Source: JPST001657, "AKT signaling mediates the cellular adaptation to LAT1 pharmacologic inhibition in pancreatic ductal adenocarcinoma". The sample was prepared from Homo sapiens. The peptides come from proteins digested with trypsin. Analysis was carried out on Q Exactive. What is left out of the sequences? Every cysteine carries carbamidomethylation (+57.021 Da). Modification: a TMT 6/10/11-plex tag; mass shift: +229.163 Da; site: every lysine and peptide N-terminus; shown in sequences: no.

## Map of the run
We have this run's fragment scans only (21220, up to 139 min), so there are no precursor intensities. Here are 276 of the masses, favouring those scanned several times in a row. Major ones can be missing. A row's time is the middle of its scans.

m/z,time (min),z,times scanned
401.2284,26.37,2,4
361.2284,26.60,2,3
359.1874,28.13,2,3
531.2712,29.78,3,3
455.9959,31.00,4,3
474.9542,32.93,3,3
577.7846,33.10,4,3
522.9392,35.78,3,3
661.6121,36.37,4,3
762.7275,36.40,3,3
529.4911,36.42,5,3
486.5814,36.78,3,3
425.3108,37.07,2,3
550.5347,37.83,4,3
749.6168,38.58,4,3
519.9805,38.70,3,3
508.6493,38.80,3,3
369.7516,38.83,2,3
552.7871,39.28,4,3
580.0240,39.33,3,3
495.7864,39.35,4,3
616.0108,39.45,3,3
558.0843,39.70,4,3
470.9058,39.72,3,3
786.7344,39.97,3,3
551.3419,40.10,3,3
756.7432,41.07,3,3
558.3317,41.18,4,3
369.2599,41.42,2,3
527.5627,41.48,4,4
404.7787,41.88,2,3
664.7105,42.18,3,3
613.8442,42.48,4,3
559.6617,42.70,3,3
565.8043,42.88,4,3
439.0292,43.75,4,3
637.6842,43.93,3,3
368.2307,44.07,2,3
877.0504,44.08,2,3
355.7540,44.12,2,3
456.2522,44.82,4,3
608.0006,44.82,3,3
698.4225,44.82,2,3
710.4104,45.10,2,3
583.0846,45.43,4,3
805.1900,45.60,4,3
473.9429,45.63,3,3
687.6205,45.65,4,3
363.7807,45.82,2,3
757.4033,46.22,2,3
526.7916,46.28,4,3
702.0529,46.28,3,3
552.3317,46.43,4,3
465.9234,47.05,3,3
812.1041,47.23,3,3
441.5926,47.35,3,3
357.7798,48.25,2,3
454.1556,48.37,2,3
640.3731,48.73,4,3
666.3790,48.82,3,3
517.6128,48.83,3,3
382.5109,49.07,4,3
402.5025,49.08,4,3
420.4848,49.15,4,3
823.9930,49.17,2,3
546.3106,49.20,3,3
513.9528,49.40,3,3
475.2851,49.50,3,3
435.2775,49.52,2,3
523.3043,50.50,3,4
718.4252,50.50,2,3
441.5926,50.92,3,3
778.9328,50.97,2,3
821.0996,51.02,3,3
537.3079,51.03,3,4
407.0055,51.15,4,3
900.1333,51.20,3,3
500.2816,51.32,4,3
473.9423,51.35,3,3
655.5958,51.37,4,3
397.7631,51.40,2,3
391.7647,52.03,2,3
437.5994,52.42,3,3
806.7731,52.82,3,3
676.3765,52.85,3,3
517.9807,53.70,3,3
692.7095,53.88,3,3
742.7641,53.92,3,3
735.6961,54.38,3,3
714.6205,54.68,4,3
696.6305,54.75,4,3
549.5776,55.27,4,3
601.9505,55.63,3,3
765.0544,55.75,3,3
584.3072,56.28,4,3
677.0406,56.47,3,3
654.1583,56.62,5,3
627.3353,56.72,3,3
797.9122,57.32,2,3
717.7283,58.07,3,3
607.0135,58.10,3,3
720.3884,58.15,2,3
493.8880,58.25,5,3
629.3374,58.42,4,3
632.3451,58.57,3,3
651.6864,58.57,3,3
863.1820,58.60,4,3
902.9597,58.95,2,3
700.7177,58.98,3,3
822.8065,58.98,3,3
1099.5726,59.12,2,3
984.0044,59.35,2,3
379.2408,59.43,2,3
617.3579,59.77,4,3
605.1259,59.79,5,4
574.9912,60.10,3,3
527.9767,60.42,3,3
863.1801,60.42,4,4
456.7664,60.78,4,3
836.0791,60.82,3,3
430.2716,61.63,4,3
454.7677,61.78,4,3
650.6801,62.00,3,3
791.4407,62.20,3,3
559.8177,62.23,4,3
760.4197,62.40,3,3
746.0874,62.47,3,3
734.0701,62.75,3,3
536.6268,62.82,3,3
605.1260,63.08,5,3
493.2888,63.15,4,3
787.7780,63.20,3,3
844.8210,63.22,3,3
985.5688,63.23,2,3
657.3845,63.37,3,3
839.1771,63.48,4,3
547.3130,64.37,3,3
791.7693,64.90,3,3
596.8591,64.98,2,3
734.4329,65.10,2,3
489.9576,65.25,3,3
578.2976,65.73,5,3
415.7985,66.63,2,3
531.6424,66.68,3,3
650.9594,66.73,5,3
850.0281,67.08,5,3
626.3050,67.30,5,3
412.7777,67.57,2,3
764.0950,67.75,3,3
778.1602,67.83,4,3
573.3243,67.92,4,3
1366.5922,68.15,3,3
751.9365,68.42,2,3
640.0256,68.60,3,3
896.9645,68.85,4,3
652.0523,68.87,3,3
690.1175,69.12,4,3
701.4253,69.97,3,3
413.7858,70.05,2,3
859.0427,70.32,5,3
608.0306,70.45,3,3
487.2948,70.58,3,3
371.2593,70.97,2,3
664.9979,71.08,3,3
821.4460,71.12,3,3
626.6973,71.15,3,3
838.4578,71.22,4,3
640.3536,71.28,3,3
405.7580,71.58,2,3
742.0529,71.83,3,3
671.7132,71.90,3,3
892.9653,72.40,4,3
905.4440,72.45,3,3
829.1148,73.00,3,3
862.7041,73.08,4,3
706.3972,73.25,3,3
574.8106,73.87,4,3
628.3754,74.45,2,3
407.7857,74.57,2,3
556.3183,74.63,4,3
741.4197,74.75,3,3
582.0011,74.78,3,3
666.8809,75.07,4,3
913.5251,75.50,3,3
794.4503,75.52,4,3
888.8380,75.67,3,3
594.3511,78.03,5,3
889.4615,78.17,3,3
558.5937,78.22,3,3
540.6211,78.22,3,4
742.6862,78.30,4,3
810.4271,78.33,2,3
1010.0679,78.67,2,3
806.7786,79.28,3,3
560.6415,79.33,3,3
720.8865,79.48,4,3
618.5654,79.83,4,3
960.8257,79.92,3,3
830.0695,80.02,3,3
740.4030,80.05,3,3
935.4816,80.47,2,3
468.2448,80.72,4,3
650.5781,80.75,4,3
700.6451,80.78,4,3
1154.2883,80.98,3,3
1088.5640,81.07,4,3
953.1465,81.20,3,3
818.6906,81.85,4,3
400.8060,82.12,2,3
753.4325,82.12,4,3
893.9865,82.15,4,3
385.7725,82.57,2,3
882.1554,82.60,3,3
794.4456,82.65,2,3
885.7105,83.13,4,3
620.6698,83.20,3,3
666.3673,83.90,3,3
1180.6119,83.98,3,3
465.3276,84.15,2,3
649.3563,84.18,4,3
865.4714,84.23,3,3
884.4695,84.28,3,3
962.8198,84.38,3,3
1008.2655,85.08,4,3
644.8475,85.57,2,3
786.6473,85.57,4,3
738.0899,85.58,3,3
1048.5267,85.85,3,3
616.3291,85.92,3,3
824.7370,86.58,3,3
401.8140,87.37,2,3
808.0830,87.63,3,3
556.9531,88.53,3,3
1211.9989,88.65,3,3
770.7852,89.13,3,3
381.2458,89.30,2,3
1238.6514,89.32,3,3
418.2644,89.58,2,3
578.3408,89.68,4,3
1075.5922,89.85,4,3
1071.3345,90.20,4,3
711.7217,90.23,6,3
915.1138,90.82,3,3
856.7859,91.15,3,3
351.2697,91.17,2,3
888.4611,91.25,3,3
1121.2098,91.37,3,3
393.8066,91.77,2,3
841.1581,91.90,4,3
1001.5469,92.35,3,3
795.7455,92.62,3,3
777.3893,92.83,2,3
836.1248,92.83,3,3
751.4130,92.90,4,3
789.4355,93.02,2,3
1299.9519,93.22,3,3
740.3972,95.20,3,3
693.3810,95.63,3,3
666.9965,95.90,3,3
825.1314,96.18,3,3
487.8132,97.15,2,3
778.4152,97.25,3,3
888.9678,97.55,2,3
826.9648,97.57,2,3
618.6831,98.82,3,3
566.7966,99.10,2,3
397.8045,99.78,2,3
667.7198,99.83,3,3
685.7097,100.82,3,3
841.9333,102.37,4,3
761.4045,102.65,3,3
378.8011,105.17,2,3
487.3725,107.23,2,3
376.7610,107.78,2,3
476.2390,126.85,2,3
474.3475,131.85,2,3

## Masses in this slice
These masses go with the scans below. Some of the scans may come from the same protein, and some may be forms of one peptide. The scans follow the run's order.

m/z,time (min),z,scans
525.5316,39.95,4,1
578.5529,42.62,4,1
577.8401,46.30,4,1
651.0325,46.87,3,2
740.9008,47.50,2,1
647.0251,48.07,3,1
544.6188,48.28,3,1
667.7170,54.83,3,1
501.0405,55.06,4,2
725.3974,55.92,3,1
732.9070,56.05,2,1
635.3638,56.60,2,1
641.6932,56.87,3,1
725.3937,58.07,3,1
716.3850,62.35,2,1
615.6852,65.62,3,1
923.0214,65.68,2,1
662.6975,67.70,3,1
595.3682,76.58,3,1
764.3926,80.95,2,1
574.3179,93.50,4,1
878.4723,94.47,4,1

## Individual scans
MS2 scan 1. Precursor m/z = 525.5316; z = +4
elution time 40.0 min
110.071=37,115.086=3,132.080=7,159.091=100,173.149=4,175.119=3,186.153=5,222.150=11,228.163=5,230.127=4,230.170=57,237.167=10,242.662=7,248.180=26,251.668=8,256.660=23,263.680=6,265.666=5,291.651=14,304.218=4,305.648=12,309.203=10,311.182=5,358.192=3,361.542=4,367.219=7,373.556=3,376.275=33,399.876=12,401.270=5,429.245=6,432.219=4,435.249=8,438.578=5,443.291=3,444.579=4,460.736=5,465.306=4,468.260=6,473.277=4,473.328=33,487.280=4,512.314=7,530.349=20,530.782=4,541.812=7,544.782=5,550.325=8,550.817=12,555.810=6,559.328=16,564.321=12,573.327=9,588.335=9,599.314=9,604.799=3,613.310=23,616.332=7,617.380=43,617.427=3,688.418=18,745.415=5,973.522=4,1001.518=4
First choice: GRS(ph)PGRPAHWASGPK
Conf.: 99%
Assignments: 110.071 [H immonium] | 159.091 [W immonium] | 222.150 [b2(2+)] | 230.170 [whole tag] | 237.167 [y2(2+)] | 256.660 [b3-H3PO4(2+)] | 305.648 [b3(2+)] | 311.182 [internal-PGR] | 376.275 [y1] | 443.291 [b2] | 460.736 [b6(2+)] | 473.328 [y2] | 512.314 [b3-H3PO4] | 530.349 [y3] | 544.782 [b8(2+)] | 564.321 [b9-H3PO4(2+)] | 604.799 [b9-NH3(2+)] | 613.310 [b9(2+)] | 616.332 [internal-PGRPAH] | 617.380 [y4] | 688.418 [y5] | 745.415 [y12(2+)]

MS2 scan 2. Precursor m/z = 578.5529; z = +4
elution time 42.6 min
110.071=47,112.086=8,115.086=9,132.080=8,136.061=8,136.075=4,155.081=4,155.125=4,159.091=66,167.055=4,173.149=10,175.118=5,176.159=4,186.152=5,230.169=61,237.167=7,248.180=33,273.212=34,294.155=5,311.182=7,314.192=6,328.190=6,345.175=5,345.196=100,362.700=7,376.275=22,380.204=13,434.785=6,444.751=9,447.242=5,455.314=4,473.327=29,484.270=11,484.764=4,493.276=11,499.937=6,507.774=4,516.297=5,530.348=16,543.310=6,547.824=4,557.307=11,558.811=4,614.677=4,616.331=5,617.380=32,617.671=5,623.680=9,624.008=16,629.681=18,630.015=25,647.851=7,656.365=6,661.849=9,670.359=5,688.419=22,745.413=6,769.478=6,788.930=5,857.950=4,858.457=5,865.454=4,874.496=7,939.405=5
Relative to scan 1, this peptide measures about 212.09 Da heavier. The peaks in common include that scan's y1, y2, y2(2+), y3, y4, y5 and y12(2+). Moved by the same mass, divided by the ion's charge: scan 1's b2(2+) to 328.190 (b4(2+) here).
First choice: DPGRS(ph)PGRPAHWASGPK
Conf.: 99%
Assignments: 110.071 [H immonium] | 112.086 [R-NH3 immonium] | 155.081 [internal-PG] | 159.091 [W immonium] | 230.169 [whole tag] | 237.167 [y2(2+)] | 311.182 [internal-PGR] | 328.190 [b4(2+)] | 345.196 [b1] | 362.700 [b5-H3PO4(2+)] | 376.275 [y1] | 455.314 [y2-H2O] | 473.327 [y2] | 530.348 [y3] | 616.331 [internal-PGRPAH] | 617.380 [y4] | 670.359 [b11-H3PO4(2+)] | 688.419 [y5] | 745.413 [y12(2+)] | 874.496 [y6]

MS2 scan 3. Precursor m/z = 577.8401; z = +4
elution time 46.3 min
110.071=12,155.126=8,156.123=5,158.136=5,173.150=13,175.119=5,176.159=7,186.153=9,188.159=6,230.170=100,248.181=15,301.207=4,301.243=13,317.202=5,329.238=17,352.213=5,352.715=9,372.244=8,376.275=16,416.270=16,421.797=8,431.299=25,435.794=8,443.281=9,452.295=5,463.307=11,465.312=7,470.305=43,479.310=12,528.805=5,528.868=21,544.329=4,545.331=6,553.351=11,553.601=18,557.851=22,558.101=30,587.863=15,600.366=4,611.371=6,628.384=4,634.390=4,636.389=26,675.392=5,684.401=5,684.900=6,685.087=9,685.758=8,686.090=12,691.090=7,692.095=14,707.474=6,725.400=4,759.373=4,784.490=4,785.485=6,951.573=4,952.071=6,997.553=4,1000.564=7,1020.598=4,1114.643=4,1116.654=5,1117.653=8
First choice: VSPKS(ph)PPTDQKK
Conf.: 99%
Assignments: 230.170 [whole tag] | 301.243 [a1] | 329.238 [b1] | 376.275 [y1] | 416.270 [b2] | 431.299 [y3(2+)] | 435.794 [b4(2+)] | 470.305 [b5-H3PO4(2+)] | 553.351 [p-H3PO4(4+)] | 553.601 [p-H3PO4(4+) 13C] | 587.863 [y6(2+)] | 636.389 [y7(2+)] | 675.392 [b9-H3PO4(2+)]

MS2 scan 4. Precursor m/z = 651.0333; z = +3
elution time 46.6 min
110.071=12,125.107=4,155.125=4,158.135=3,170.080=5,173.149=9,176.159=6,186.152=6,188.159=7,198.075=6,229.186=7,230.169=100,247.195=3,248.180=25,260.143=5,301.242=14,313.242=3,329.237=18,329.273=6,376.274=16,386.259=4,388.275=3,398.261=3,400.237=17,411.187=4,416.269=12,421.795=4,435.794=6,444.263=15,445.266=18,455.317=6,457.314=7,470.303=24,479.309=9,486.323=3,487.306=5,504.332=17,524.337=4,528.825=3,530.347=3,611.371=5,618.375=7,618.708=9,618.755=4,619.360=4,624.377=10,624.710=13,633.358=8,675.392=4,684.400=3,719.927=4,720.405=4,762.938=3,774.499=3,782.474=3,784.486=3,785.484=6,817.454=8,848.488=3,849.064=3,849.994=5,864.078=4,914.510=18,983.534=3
Relative to scan 3, this peptide measures about 357.25 Da lighter. Shared peaks include scan 3's b1, b2, b4(2+) and y1.
First choice: VSPKS(ph)PPTDQK
Conf.: 99%
Assignments: 230.169 [whole tag] | 301.242 [a1] | 329.237 [b1] | 376.274 [y1] | 388.275 [a2] | 398.261 [b2-H2O] | 411.187 [internal-PPTD] | 416.269 [b2] | 435.794 [b4(2+)] | 470.303 [b5-H3PO4(2+)] | 486.323 [y2-H2O] | 487.306 [y2-NH3] | 504.332 [y2] | 618.375 [p-H3PO4(3+)] | 618.708 [p-H3PO4(3+) 13C] | 619.360 [y3] | 675.392 [b9-H3PO4(2+)] | 720.405 [y4] | 762.938 [y10-H3PO4(2+)] | 817.454 [y5] | 914.510 [y6] | 983.534 [y7-H3PO4]

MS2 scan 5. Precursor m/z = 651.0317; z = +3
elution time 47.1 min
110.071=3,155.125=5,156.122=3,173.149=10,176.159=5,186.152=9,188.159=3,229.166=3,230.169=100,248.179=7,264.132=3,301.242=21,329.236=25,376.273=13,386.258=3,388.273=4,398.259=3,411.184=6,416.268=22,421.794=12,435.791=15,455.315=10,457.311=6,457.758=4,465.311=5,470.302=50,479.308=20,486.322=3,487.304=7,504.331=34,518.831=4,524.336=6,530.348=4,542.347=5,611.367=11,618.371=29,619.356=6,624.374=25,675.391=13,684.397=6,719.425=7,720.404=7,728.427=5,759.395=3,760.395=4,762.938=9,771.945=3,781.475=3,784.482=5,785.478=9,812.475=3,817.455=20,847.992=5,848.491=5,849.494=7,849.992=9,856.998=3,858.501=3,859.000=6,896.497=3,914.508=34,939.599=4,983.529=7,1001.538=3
The same precursor as scan 4. Shared peaks include that scan's b2, b4(2+), y1, y2, y3, y4, y5 and y6.
First choice: VSPKS(ph)PPTDQK
Conf.: 99%
Assignments: 230.169 [whole tag] | 301.242 [a1] | 329.236 [b1] | 376.273 [y1] | 388.273 [a2] | 398.259 [b2-H2O] | 411.184 [internal-PPTD] | 416.268 [b2] | 435.791 [b4(2+)] | 455.315 [internal-PK] | 457.758 [y6(2+)] | 470.302 [b5-H3PO4(2+)] | 486.322 [y2-H2O] | 487.304 [y2-NH3] | 504.331 [y2] | 518.831 [b6-H3PO4(2+)] | 524.336 [internal-SPK-H2O] | 542.347 [internal-SPK] | 618.371 [p-H3PO4(3+)] | 619.356 [y3] | 675.391 [b9-H3PO4(2+)] | 719.425 [y9-H3PO4(2+)] | 720.404 [y4] | 762.938 [y10-H3PO4(2+)] | 817.455 [y5] | 896.497 [y6-H2O] | 914.508 [y6] | 939.599 [b5-H3PO4] | 983.529 [y7-H3PO4]

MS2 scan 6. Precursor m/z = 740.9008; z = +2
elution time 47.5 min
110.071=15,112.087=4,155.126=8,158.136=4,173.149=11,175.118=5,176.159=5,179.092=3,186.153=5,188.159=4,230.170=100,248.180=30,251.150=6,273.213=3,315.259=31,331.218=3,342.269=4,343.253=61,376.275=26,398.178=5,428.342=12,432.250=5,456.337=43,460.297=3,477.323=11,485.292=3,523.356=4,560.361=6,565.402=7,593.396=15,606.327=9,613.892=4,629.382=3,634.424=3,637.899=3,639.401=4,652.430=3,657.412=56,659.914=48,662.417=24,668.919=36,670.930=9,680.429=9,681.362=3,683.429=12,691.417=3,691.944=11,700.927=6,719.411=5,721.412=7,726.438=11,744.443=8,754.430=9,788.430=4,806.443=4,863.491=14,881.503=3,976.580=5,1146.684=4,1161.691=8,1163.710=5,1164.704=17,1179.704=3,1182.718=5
First choice: LLHS(ph)PM(ox)TK
Conf.: 99%
Assignments: 110.071 [H immonium] | 230.170 [whole tag] | 315.259 [a1] | 343.253 [b1] | 376.275 [y1] | 428.342 [a2] | 456.337 [b2] | 460.297 [y2-NH3] | 477.323 [y2] | 560.361 [y3-CH4SO] | 565.402 [a3] | 593.396 [b3] | 657.412 [y4-CH4SO] | 662.417 [b4-H3PO4] | 721.412 [y4]

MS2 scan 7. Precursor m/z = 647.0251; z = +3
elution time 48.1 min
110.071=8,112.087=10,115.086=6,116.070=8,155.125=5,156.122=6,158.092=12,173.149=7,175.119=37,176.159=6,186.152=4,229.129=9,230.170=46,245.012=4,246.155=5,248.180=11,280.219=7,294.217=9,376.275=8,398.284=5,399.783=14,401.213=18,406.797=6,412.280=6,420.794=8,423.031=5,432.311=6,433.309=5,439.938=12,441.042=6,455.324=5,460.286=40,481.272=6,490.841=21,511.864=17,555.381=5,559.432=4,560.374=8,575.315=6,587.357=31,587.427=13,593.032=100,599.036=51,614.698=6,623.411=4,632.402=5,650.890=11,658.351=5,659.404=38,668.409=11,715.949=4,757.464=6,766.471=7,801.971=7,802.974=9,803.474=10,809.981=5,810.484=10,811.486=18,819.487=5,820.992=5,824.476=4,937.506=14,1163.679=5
First choice: KPRPLS(ph)M(ox)DLTAR
Conf.: 99%
Assignments: 112.087 [R-NH3 immonium] | 158.092 [y1-NH3] | 175.119 [y1] | 229.129 [y2-NH3] | 230.170 [whole tag] | 246.155 [y2] | 294.217 [b1(2+)] | 412.280 [b3-NH3(2+)] | 420.794 [b3(2+)] | 460.286 [y4] | 559.432 [a1] | 560.374 [b6-H3PO4(2+)] | 575.315 [y5] | 587.427 [b1] | 658.351 [y6-CH4SO]

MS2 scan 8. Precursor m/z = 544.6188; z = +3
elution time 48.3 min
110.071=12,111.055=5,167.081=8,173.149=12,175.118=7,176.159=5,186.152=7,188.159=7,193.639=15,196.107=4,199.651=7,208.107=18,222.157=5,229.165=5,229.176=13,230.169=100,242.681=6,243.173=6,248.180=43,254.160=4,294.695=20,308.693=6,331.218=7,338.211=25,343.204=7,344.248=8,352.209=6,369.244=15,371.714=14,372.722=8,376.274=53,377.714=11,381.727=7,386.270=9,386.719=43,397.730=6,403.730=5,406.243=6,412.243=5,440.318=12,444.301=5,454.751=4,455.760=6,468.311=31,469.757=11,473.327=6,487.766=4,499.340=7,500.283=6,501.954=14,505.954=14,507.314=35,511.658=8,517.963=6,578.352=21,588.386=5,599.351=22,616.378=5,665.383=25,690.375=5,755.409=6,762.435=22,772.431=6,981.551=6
First choice: RVMSS(ph)PSAMK
Conf.: 75%
Alternative assignments: RVMS(ph)SPSAMK (25%)
Too few site-determining ions to place the modification firmly.
Assignments for the leading candidate: 193.639 [b1(2+)] | 230.169 [whole tag] | 243.173 [b2(2+)] | 254.160 [y2(2+)] | 308.693 [b3(2+)] | 343.204 [b4-H2O(2+)] | 352.209 [b4(2+)] | 376.274 [y1] | 386.270 [b1] | 386.719 [b5-H3PO4(2+)] | 468.311 [b2-NH3] | 507.314 [y2] | 578.352 [y3] | 588.386 [a3] | 599.351 [b3-NH3] | 616.378 [b3] | 665.383 [y4] | 762.435 [y5] | 772.431 [b5-H3PO4]

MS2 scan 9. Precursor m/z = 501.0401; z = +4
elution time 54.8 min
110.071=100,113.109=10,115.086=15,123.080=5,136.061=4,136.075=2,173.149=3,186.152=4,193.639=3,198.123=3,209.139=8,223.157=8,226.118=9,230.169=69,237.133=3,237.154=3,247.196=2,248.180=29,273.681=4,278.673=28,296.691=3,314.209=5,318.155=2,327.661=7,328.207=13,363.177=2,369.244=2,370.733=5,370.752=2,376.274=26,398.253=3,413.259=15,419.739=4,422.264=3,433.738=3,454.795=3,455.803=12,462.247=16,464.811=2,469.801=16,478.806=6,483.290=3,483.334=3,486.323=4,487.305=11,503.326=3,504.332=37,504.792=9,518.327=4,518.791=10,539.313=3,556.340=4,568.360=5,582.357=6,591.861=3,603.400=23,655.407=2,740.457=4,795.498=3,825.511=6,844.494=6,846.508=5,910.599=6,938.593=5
First choice: RST(ph)VLGLPQHVQK
Conf.: 85%
Alternative assignments: RS(ph)TVLGLPQHVQK (10%)
Too few site-determining ions to place the modification firmly.
Assignments for the leading candidate: 110.071 [H immonium] | 193.639 [b1(2+)] | 198.123 [internal-PQ-CO] | 209.139 [internal-HV-CO] | 226.118 [internal-PQ] | 230.169 [whole tag] | 237.133 [internal-HV] | 237.154 [b2(2+)] | 278.673 [b3-H3PO4(2+)] | 327.661 [b3(2+)] | 328.207 [b4-H3PO4(2+)] | 363.177 [internal-PQH] | 370.733 [y4(2+)] | 376.274 [y1] | 413.259 [b6-H3PO4(2+)] | 433.738 [b5(2+)] | 462.247 [b6(2+)] | 469.801 [b7-H3PO4(2+)] | 483.290 [y6(2+)] | 486.323 [y2-H2O] | 487.305 [y2-NH3] | 504.332 [y2] | 518.327 [b8-H3PO4(2+)] | 518.791 [b7(2+)] | 556.340 [b3-H3PO4] | 582.357 [b9-H3PO4(2+)] | 603.400 [y3] | 655.407 [b4-H3PO4] | 740.457 [y4] | 825.511 [b6-H3PO4] | 938.593 [b7-H3PO4]

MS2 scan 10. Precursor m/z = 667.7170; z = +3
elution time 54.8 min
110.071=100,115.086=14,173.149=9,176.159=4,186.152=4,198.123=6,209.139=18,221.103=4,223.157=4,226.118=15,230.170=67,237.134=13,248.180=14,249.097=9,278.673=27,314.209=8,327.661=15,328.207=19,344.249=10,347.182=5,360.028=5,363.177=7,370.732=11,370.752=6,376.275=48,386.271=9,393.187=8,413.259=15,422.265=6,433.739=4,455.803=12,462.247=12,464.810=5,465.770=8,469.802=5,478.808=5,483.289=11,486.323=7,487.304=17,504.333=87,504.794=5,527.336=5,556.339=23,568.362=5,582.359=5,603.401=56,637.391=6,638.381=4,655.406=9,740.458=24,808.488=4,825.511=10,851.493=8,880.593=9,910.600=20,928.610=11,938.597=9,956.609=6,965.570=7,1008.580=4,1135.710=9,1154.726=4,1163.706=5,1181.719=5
Same neutral mass as scan 9, in a different charge state and at about the same time. Recurring here: scan 9's b5(2+), b6(2+), y1, y2, y3, y4, y4(2+) and y6(2+).
First choice: RST(ph)VLGLPQHVQK
Conf.: 65%
Alternative assignments: RS(ph)TVLGLPQHVQK (35%)
Too few site-determining ions to place the modification firmly.
Assignments for the leading candidate: 110.071 [H immonium] | 198.123 [internal-PQ-CO] | 209.139 [internal-HV-CO] | 226.118 [internal-PQ] | 230.170 [whole tag] | 237.134 [internal-HV] | 278.673 [b3-H3PO4(2+)] | 327.661 [b3(2+)] | 328.207 [b4-H3PO4(2+)] | 363.177 [internal-PQH] | 370.732 [y4(2+)] | 376.275 [y1] | 386.271 [b1] | 413.259 [b6-H3PO4(2+)] | 433.739 [b5(2+)] | 462.247 [b6(2+)] | 469.802 [b7-H3PO4(2+)] | 483.289 [y6(2+)] | 486.323 [y2-H2O] | 487.304 [y2-NH3] | 504.333 [y2] | 556.339 [b3-H3PO4] | 582.359 [b9-H3PO4(2+)] | 603.401 [y3] | 655.406 [b4-H3PO4] | 740.458 [y4] | 825.511 [b6-H3PO4] | 851.493 [y5-NH3] | 938.597 [b7-H3PO4] | 965.570 [y6] | 1163.706 [b9-H3PO4]

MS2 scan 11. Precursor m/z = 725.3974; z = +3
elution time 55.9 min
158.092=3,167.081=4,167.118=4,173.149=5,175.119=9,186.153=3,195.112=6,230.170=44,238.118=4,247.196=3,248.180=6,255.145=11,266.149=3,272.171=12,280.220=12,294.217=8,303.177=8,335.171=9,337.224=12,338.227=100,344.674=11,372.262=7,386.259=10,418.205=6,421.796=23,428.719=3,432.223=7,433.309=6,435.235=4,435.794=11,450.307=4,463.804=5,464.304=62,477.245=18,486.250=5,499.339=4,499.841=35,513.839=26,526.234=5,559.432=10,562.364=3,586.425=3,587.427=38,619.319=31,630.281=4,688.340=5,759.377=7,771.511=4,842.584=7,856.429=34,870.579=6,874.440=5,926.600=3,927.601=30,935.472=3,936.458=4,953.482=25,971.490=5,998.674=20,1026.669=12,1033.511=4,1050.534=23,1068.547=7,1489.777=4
First choice: KPSVGVPPPAS(ph)PSYPR
Conf.: 99%
Assignments: 158.092 [y1-NH3] | 167.118 [internal-PP-CO] | 175.119 [y1] | 195.112 [internal-PP] | 230.170 [whole tag] | 255.145 [y2-NH3] | 266.149 [internal-PPA] | 272.171 [y2] | 294.217 [b1(2+)] | 344.674 [y6-H3PO4(2+)] | 386.259 [b3(2+)] | 418.205 [y3-NH3] | 428.719 [y8-H3PO4(2+)] | 435.235 [y3] | 435.794 [b4(2+)] | 464.304 [b5(2+)] | 477.245 [y9-H3PO4(2+)] | 513.839 [b6(2+)] | 526.234 [y9(2+)] | 559.432 [a1] | 562.364 [b7(2+)] | 587.427 [b1] | 619.319 [y5] | 688.340 [y6-H3PO4] | 759.377 [y7-H3PO4] | 771.511 [b3] | 842.584 [a4] | 856.429 [y8-H3PO4] | 870.579 [b4] | 927.601 [b5] | 953.482 [y9-H3PO4] | 998.674 [a6] | 1026.669 [b6] | 1050.534 [y10-H3PO4] | 1489.777 [y15-H3PO4]

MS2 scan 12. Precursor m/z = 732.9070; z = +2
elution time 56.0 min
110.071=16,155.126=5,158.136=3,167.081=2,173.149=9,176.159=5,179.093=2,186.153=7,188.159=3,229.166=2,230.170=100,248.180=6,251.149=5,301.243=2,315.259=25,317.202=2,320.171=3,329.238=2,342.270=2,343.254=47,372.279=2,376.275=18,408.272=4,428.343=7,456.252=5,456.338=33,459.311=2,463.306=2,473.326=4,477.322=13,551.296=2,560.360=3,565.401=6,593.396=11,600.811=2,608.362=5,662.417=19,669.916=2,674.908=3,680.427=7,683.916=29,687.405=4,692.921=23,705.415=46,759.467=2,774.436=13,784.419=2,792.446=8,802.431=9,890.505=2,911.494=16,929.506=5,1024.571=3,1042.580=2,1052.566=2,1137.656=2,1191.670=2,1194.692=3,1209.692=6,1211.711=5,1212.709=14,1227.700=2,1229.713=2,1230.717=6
Compared with scan 6, this peptide measures about 15.99 Da lighter. Shared peaks include scan 6's b1, b2, b3, y1 and y2. Moved by the same mass: that scan's y4 to 705.415.
First choice: LLHS(ph)PMTK
Conf.: 99%
Assignments: 110.071 [H immonium] | 230.170 [whole tag] | 251.149 [internal-LH] | 315.259 [a1] | 343.254 [b1] | 376.275 [y1] | 428.343 [a2] | 456.252 [y6-H3PO4(2+)] | 456.338 [b2] | 459.311 [y2-H2O] | 477.322 [y2] | 565.401 [a3] | 593.396 [b3] | 608.362 [y3] | 662.417 [b4-H3PO4] | 683.916 [p-H3PO4(2+)] | 687.405 [y4-H2O] | 705.415 [y4] | 759.467 [b5-H3PO4] | 774.436 [y5-H3PO4] | 890.505 [b6-H3PO4] | 911.494 [y6-H3PO4] | 1024.571 [y7-H3PO4]

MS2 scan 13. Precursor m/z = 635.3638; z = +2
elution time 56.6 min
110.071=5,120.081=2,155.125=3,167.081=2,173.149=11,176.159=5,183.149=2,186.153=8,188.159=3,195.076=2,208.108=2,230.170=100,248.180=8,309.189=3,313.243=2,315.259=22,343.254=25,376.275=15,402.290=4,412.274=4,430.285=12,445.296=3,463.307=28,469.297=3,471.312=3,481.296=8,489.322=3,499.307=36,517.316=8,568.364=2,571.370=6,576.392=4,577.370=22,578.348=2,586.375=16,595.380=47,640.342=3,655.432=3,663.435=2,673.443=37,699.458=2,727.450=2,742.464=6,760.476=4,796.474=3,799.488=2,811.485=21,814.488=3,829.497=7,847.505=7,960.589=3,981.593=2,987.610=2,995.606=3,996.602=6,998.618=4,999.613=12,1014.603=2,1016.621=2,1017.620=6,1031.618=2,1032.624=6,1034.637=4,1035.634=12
First choice: LSS(ph)PISK
Conf.: 98%
Assignments: 230.170 [whole tag] | 315.259 [a1] | 343.254 [b1] | 376.275 [y1] | 402.290 [a2] | 412.274 [b2-H2O] | 430.285 [b2] | 445.296 [y2-H2O] | 463.307 [y2] | 499.307 [b3-H3PO4] | 576.392 [y3] | 586.375 [p-H3PO4(2+)] | 655.432 [y4-H2O] | 673.443 [y4] | 742.464 [y5-H3PO4] | 796.474 [b6-H3PO4] | 829.497 [y6-H3PO4]

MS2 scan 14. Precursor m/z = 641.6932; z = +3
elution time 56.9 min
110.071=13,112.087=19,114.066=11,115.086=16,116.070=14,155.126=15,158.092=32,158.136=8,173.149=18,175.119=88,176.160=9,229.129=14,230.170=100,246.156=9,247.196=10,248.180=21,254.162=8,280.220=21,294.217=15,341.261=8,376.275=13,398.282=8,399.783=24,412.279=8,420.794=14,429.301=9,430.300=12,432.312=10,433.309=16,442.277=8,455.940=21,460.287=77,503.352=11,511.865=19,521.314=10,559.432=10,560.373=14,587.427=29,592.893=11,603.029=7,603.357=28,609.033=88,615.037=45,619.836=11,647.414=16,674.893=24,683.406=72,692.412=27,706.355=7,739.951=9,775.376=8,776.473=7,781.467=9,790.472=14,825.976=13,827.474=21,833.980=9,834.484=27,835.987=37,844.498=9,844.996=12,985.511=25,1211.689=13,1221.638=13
Relative to scan 7, the neutral mass is about 16.00 Da lighter. The peaks in common include scan 7's b1, b1(2+), b3(2+), y1, y2 and y4.
First choice: KPRPLS(ph)MDLTAR
Conf.: 99%
Assignments: 112.087 [R-NH3 immonium] | 158.092 [y1-NH3] | 175.119 [y1] | 229.129 [y2-NH3] | 230.170 [whole tag] | 246.156 [y2] | 254.162 [internal-PR] | 294.217 [b1(2+)] | 412.279 [b3-NH3(2+)] | 420.794 [b3(2+)] | 442.277 [y4-H2O] | 460.287 [y4] | 559.432 [a1] | 560.373 [b6-H3PO4(2+)] | 587.427 [b1] | 609.033 [p-H3PO4(3+)] | 619.836 [y11-H3PO4(2+)] | 683.406 [b8-H3PO4(2+)] | 706.355 [y6] | 739.951 [b9-H3PO4(2+)] | 775.376 [y7-H3PO4] | 790.472 [b10-H3PO4(2+)] | 985.511 [y9-H3PO4]

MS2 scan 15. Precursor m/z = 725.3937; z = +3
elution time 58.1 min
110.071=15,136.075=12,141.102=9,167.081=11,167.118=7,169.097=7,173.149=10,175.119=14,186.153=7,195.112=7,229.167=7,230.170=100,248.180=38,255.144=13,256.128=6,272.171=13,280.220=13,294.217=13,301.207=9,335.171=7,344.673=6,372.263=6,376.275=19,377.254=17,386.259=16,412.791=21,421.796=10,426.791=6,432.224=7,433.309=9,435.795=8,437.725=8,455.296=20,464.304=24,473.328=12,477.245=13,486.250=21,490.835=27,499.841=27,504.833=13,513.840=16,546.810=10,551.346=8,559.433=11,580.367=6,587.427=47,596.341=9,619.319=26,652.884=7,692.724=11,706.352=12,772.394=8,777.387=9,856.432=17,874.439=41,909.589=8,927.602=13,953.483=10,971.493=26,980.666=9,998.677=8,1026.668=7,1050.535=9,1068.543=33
Same precursor as scan 11, but 2 min later. A modification may sit on another residue here, which would move the fragments between the two sites. The peaks in common include that scan's b1, b1(2+), y1, y2 and y5.
First choice: KPS(ph)VGVPPPASPSYPR
Conf.: 90%
Assignments: 136.075 [Y immonium] | 141.102 [internal-PA-CO] | 167.118 [internal-PP-CO] | 169.097 [internal-PA] | 175.119 [y1] | 195.112 [internal-PP] | 230.170 [whole tag] | 255.144 [y2-NH3] | 256.128 [internal-PAS] | 272.171 [y2] | 294.217 [b1(2+)] | 344.673 [y6-H2O(2+)] | 377.254 [b3-H3PO4(2+)] | 426.791 [b4-H3PO4(2+)] | 437.725 [y8(2+)] | 455.296 [b5-H3PO4(2+)] | 477.245 [y9-H2O(2+)] | 486.250 [y9(2+)] | 504.833 [b6-H3PO4(2+)] | 559.433 [a1] | 587.427 [b1] | 619.319 [y5] | 706.352 [y6] | 777.387 [y7] | 856.432 [y8-H2O] | 874.439 [y8] | 909.589 [b5-H3PO4] | 953.483 [y9-H2O] | 971.493 [y9] | 1050.535 [y10-H2O] | 1068.543 [y10]

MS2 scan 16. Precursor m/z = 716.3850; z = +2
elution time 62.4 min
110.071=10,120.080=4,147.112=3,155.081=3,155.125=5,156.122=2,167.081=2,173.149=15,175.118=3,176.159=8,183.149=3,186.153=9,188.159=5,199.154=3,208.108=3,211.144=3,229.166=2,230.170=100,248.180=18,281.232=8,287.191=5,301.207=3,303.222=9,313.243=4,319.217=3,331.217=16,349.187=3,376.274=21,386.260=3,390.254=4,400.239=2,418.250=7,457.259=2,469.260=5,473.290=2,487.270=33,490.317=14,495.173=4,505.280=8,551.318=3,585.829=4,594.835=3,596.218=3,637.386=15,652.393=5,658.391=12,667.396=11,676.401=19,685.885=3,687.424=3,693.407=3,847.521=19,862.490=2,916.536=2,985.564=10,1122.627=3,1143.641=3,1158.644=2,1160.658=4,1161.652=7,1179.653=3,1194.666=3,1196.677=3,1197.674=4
First choice: TSS(ph)PLFNK
Conf.: 99%
Assignments: 120.080 [F immonium] | 230.170 [whole tag] | 303.222 [a1] | 331.217 [b1] | 376.274 [y1] | 390.254 [a2] | 400.239 [b2-H2O] | 418.250 [b2] | 473.290 [y2-NH3] | 487.270 [b3-H3PO4] | 490.317 [y2] | 637.386 [y3] | 667.396 [p-H3PO4(2+)] | 847.521 [y5] | 916.536 [y6-H3PO4]

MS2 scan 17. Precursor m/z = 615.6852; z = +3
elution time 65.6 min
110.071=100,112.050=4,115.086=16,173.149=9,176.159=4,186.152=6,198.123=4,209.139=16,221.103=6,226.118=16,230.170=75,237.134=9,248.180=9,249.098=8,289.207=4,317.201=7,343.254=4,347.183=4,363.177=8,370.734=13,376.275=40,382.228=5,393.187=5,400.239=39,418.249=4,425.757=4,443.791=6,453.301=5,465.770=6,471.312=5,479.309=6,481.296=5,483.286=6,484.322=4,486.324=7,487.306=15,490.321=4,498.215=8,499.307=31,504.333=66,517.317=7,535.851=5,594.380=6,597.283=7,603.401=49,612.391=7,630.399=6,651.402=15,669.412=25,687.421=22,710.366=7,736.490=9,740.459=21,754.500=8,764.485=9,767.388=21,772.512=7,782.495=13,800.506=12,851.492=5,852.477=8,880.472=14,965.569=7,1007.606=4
Against scan 9, the neutral mass is about 156.10 Da lighter. The peaks in common include scan 9's y1, y2, y3, y4, y4(2+) and y6(2+).
First choice: ST(ph)VLGLPQHVQK
Conf.: 98%
Assignments: 110.071 [H immonium] | 198.123 [internal-PQ-CO] | 209.139 [internal-HV-CO] | 226.118 [internal-PQ] | 230.170 [whole tag] | 237.134 [internal-HV] | 289.207 [a1] | 317.201 [b1] | 363.177 [internal-PQH] | 370.734 [y4(2+)] | 376.275 [y1] | 400.239 [b2-H3PO4] | 483.286 [y6(2+)] | 486.324 [y2-H2O] | 487.306 [y2-NH3] | 498.215 [b2] | 499.307 [b3-H3PO4] | 504.333 [y2] | 597.283 [b3] | 603.401 [y3] | 612.391 [b4-H3PO4] | 669.412 [b5-H3PO4] | 710.366 [b4] | 740.459 [y4] | 767.388 [b5] | 782.495 [b6-H3PO4] | 851.492 [y5-NH3] | 852.477 [a6] | 880.472 [b6] | 965.569 [y6] | 1007.606 [b8-H3PO4]

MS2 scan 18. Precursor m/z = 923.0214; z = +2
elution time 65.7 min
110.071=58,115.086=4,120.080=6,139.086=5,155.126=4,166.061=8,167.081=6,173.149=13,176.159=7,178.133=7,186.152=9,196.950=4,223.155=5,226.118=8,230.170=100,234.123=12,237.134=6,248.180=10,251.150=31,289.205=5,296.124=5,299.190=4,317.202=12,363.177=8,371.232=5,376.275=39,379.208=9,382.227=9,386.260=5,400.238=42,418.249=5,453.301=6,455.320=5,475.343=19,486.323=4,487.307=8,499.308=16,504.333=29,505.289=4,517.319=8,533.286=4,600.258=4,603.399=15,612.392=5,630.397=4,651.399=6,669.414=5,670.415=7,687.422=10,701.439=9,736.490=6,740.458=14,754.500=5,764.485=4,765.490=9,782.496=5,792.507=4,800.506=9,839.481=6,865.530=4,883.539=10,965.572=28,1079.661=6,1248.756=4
The same neutral mass as scan 17, in a different charge state and at about the same time. Shared peaks include scan 17's b1, y1, y2, y3, y4 and y6.
First choice: ST(ph)VLGLPQHVQK
Conf.: 85%
Alternative assignments: S(ph)TVLGLPQHVQK (10%)
Too few site-determining ions to place the modification firmly.
Assignments for the leading candidate: 110.071 [H immonium] | 230.170 [whole tag] | 289.205 [a1] | 317.202 [b1] | 363.177 [internal-PQH] | 376.275 [y1] | 400.238 [b2-H3PO4] | 486.323 [y2-H2O] | 487.307 [y2-NH3] | 499.308 [b3-H3PO4] | 504.333 [y2] | 603.399 [y3] | 612.392 [b4-H3PO4] | 669.414 [b5-H3PO4] | 740.458 [y4] | 782.496 [b6-H3PO4] | 965.572 [y6] | 1248.756 [y9]

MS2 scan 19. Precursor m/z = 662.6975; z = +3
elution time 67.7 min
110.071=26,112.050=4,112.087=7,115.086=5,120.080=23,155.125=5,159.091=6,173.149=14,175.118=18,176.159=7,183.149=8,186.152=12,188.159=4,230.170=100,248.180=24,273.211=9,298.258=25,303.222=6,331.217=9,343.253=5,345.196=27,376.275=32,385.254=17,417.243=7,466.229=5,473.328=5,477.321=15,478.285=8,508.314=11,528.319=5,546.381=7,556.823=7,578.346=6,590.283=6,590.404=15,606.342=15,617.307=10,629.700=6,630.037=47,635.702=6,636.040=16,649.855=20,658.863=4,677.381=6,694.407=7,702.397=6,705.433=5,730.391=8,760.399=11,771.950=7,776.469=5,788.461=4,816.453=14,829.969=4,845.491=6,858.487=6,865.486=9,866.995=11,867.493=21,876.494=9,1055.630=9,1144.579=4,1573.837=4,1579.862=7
First choice: TFQARPLS(ph)ADLTK
Conf.: 99%
Assignments: 112.087 [R-NH3 immonium] | 120.080 [F immonium] | 230.170 [whole tag] | 303.222 [a1] | 331.217 [b1] | 376.275 [y1] | 417.243 [b5(2+)] | 477.321 [y2] | 478.285 [b2] | 528.319 [y8-H3PO4(2+)] | 556.823 [b8-H3PO4(2+)] | 578.346 [a3] | 590.404 [y3] | 606.342 [b3] | 630.037 [p-H3PO4(3+)] | 649.855 [b10-H3PO4(2+)] | 677.381 [b4] | 705.433 [y4] | 776.469 [y5] | 816.453 [b5-NH3] | 845.491 [y6-H3PO4] | 1055.630 [y8-H3PO4]

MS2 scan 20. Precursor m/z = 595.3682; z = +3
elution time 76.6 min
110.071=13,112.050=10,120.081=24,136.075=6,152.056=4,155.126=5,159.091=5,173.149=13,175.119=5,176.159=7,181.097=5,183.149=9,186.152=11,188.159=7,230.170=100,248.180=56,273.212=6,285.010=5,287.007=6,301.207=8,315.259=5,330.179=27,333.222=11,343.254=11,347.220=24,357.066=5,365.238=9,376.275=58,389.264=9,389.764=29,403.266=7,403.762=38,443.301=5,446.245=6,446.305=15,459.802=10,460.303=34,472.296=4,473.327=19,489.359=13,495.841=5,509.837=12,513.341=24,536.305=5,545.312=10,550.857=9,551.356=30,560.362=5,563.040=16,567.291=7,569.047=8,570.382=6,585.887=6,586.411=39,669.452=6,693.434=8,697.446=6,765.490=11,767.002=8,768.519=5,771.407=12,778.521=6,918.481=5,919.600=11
First choice: no confident match

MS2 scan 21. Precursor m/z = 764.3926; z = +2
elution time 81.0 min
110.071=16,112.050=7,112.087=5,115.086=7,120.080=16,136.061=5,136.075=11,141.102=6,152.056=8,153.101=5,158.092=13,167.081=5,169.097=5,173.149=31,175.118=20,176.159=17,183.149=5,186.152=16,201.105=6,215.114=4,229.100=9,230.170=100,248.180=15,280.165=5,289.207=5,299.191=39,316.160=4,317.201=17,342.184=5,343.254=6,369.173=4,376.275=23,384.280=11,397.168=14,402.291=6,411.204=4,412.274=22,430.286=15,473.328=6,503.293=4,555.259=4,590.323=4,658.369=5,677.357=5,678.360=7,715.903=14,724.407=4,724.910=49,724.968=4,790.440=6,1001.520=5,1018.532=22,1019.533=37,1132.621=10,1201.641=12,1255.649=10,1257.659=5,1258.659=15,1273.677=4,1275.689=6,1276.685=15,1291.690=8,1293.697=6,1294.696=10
First choice: S(ph)LPMLSSGLTGR
Conf.: 99%
Assignments: 112.087 [R-NH3 immonium] | 158.092 [y1-NH3] | 175.118 [y1] | 215.114 [y2-NH3] | 230.170 [whole tag] | 316.160 [y3-NH3] | 369.173 [a1] | 397.168 [b1] | 412.274 [b2-H3PO4] | 503.293 [y5] | 590.323 [y6] | 677.357 [y7] | 790.440 [y8] | 1018.532 [y10]

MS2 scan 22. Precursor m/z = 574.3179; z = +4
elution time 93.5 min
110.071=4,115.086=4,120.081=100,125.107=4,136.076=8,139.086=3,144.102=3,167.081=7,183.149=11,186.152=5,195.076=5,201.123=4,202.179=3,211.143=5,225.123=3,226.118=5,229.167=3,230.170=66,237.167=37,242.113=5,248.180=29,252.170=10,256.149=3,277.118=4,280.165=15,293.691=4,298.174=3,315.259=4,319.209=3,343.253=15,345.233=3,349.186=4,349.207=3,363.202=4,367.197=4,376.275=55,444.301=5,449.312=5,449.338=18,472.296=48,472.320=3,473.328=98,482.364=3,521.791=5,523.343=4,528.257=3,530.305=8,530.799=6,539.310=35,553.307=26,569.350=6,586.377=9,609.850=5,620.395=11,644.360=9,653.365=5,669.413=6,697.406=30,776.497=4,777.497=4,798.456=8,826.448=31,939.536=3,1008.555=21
First choice: LEPQELS(ph)PLSATVFPK
Conf.: 99%
Assignments: 120.081 [F immonium] | 183.149 [internal-PL-CO] | 201.123 [internal-LS] | 211.143 [internal-PL] | 226.118 [internal-PQ] | 230.170 [whole tag] | 237.167 [y2(2+)] | 280.165 [internal-PLS-H2O] | 298.174 [internal-PLS] | 315.259 [a1] | 343.253 [b1] | 376.275 [y1] | 444.301 [a2] | 472.296 [b2] | 473.328 [y2] | 569.350 [b3] | 620.395 [y3] | 669.413 [a4] | 697.406 [b4] | 798.456 [a5] | 826.448 [b5] | 939.536 [b6] | 1008.555 [b7-H3PO4]

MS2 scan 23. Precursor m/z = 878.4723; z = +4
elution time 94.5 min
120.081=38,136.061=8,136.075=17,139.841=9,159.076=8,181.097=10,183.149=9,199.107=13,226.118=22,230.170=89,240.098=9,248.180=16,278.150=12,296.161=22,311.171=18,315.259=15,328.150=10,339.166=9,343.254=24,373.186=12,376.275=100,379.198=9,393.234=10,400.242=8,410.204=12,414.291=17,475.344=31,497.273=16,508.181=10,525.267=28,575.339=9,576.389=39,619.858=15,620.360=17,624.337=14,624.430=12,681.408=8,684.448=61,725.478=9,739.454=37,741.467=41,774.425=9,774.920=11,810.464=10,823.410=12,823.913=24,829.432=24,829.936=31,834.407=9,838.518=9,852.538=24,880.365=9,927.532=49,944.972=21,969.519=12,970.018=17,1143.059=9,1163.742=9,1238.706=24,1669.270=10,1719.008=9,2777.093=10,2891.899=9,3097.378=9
First choice: LLLDGPPPHS(ph)PETPQFPPTTGAVLYTVK
Conf.: 90%
Assignments: 120.081 [F immonium] | 136.075 [Y immonium] | 159.076 [internal-TG] | 181.097 [internal-TP-H2O] | 199.107 [internal-TP] | 226.118 [internal-PQ] | 230.170 [whole tag] | 278.150 [internal-PPT-H2O] | 296.161 [internal-PPT] | 315.259 [a1] | 328.150 [internal-PET] | 343.254 [b1] | 373.186 [internal-PQF] | 376.275 [y1] | 475.344 [y2] | 525.267 [internal-PPTTGA] | 576.389 [y3] | 619.858 [b10-H3PO4(2+)] | 620.360 [b10-H3PO4(2+) 13C] | 684.448 [b4] | 739.454 [y4] | 741.467 [b5] | 823.410 [b13-H2O(2+)] | 838.518 [b6] | 852.538 [y5] | 944.972 [b15(2+)] | 969.519 [b16-H3PO4(2+)] | 970.018 [b16-H3PO4(2+) 13C] | 1238.706 [b10-H3PO4]
Probably mixed in: LAPITSDPTEATAVGAVEASFK [z=3] - 414.291 [b2] | 624.430 [b4] | 681.408 [y4] | 725.478 [b5] | 927.532 [b7]

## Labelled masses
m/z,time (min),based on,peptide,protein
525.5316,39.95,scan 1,GRS(ph)PGRPAHWASGPK,JAG2
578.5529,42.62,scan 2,DPGRS(ph)PGRPAHWASGPK,JAG2
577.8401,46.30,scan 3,VSPKS(ph)PPTDQKK,KIAA1671
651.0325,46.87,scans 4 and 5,VSPKS(ph)PPTDQK,KIAA1671
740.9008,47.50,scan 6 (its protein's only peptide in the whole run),LLHS(ph)PM(ox)TK,GNL3L (rests on one peptide)
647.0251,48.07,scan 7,KPRPLS(ph)M(ox)DLTAR,KIAA1671
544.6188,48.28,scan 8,RVMSS(ph)PSAMK (site uncertain),BARD1
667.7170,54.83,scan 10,RST(ph)VLGLPQHVQK (site uncertain),NHSL3
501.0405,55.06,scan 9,RST(ph)VLGLPQHVQK (site uncertain),NHSL3
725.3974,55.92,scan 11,KPSVGVPPPAS(ph)PSYPR,NHSL3
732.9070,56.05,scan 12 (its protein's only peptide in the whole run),LLHS(ph)PMTK,GNL3L (rests on one peptide)
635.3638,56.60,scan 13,LSS(ph)PISK,BARD1 (or a close relative)
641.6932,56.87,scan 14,KPRPLS(ph)MDLTAR,KIAA1671
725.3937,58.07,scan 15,KPS(ph)VGVPPPASPSYPR,NHSL3
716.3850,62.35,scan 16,TSS(ph)PLFNK,KIAA1671
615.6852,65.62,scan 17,ST(ph)VLGLPQHVQK,NHSL3
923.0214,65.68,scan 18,ST(ph)VLGLPQHVQK (site uncertain),NHSL3
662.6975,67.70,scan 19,TFQARPLS(ph)ADLTK,KIAA1671
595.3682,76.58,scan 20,no label,-
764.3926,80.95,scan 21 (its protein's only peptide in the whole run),S(ph)LPMLSSGLTGR,BAHD1 (rests on one peptide)
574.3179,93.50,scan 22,LEPQELS(ph)PLSATVFPK,GON4L (or a close relative)
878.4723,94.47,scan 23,LLLDGPPPHS(ph)PETPQFPPTTGAVLYTVK,GON4L

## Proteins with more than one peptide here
- Scans 1 and 2: 2 peptides of Protein jagged-2 (JAG2, Q9Y219). These scans cover residues 1204-1220 of its 1238 residues.
- Scans 3, 4, 5, 7, 14, 16 and 19: 5 peptides of Uncharacterized protein KIAA1671 (KIAA1671, Q9BY89). These scans cover residues 126-133, 279-290, 501-513 and 1362-1373 of its 1806 residues.
- Scans 8 and 13: 2 peptides of BRCA1-associated RING domain protein 1 (BARD1, Q99728). These scans cover residues 328-334 and 406-415 of its 777 residues. 1 of the peptides could also come from a close relative.
- Scans 9, 10, 11, 15, 17 and 18: 3 peptides of NHS-like protein 3 (NHSL3, Q9P206). These scans cover residues 160-172 and 969-984 of its 1035 residues.
- Scans 22 and 23: 2 peptides of GON-4-like protein (GON4L, Q3T8J9). These scans cover residues 1249-1264 and 1968-1995 of its 2241 residues. 1 of the peptides could also come from a close relative.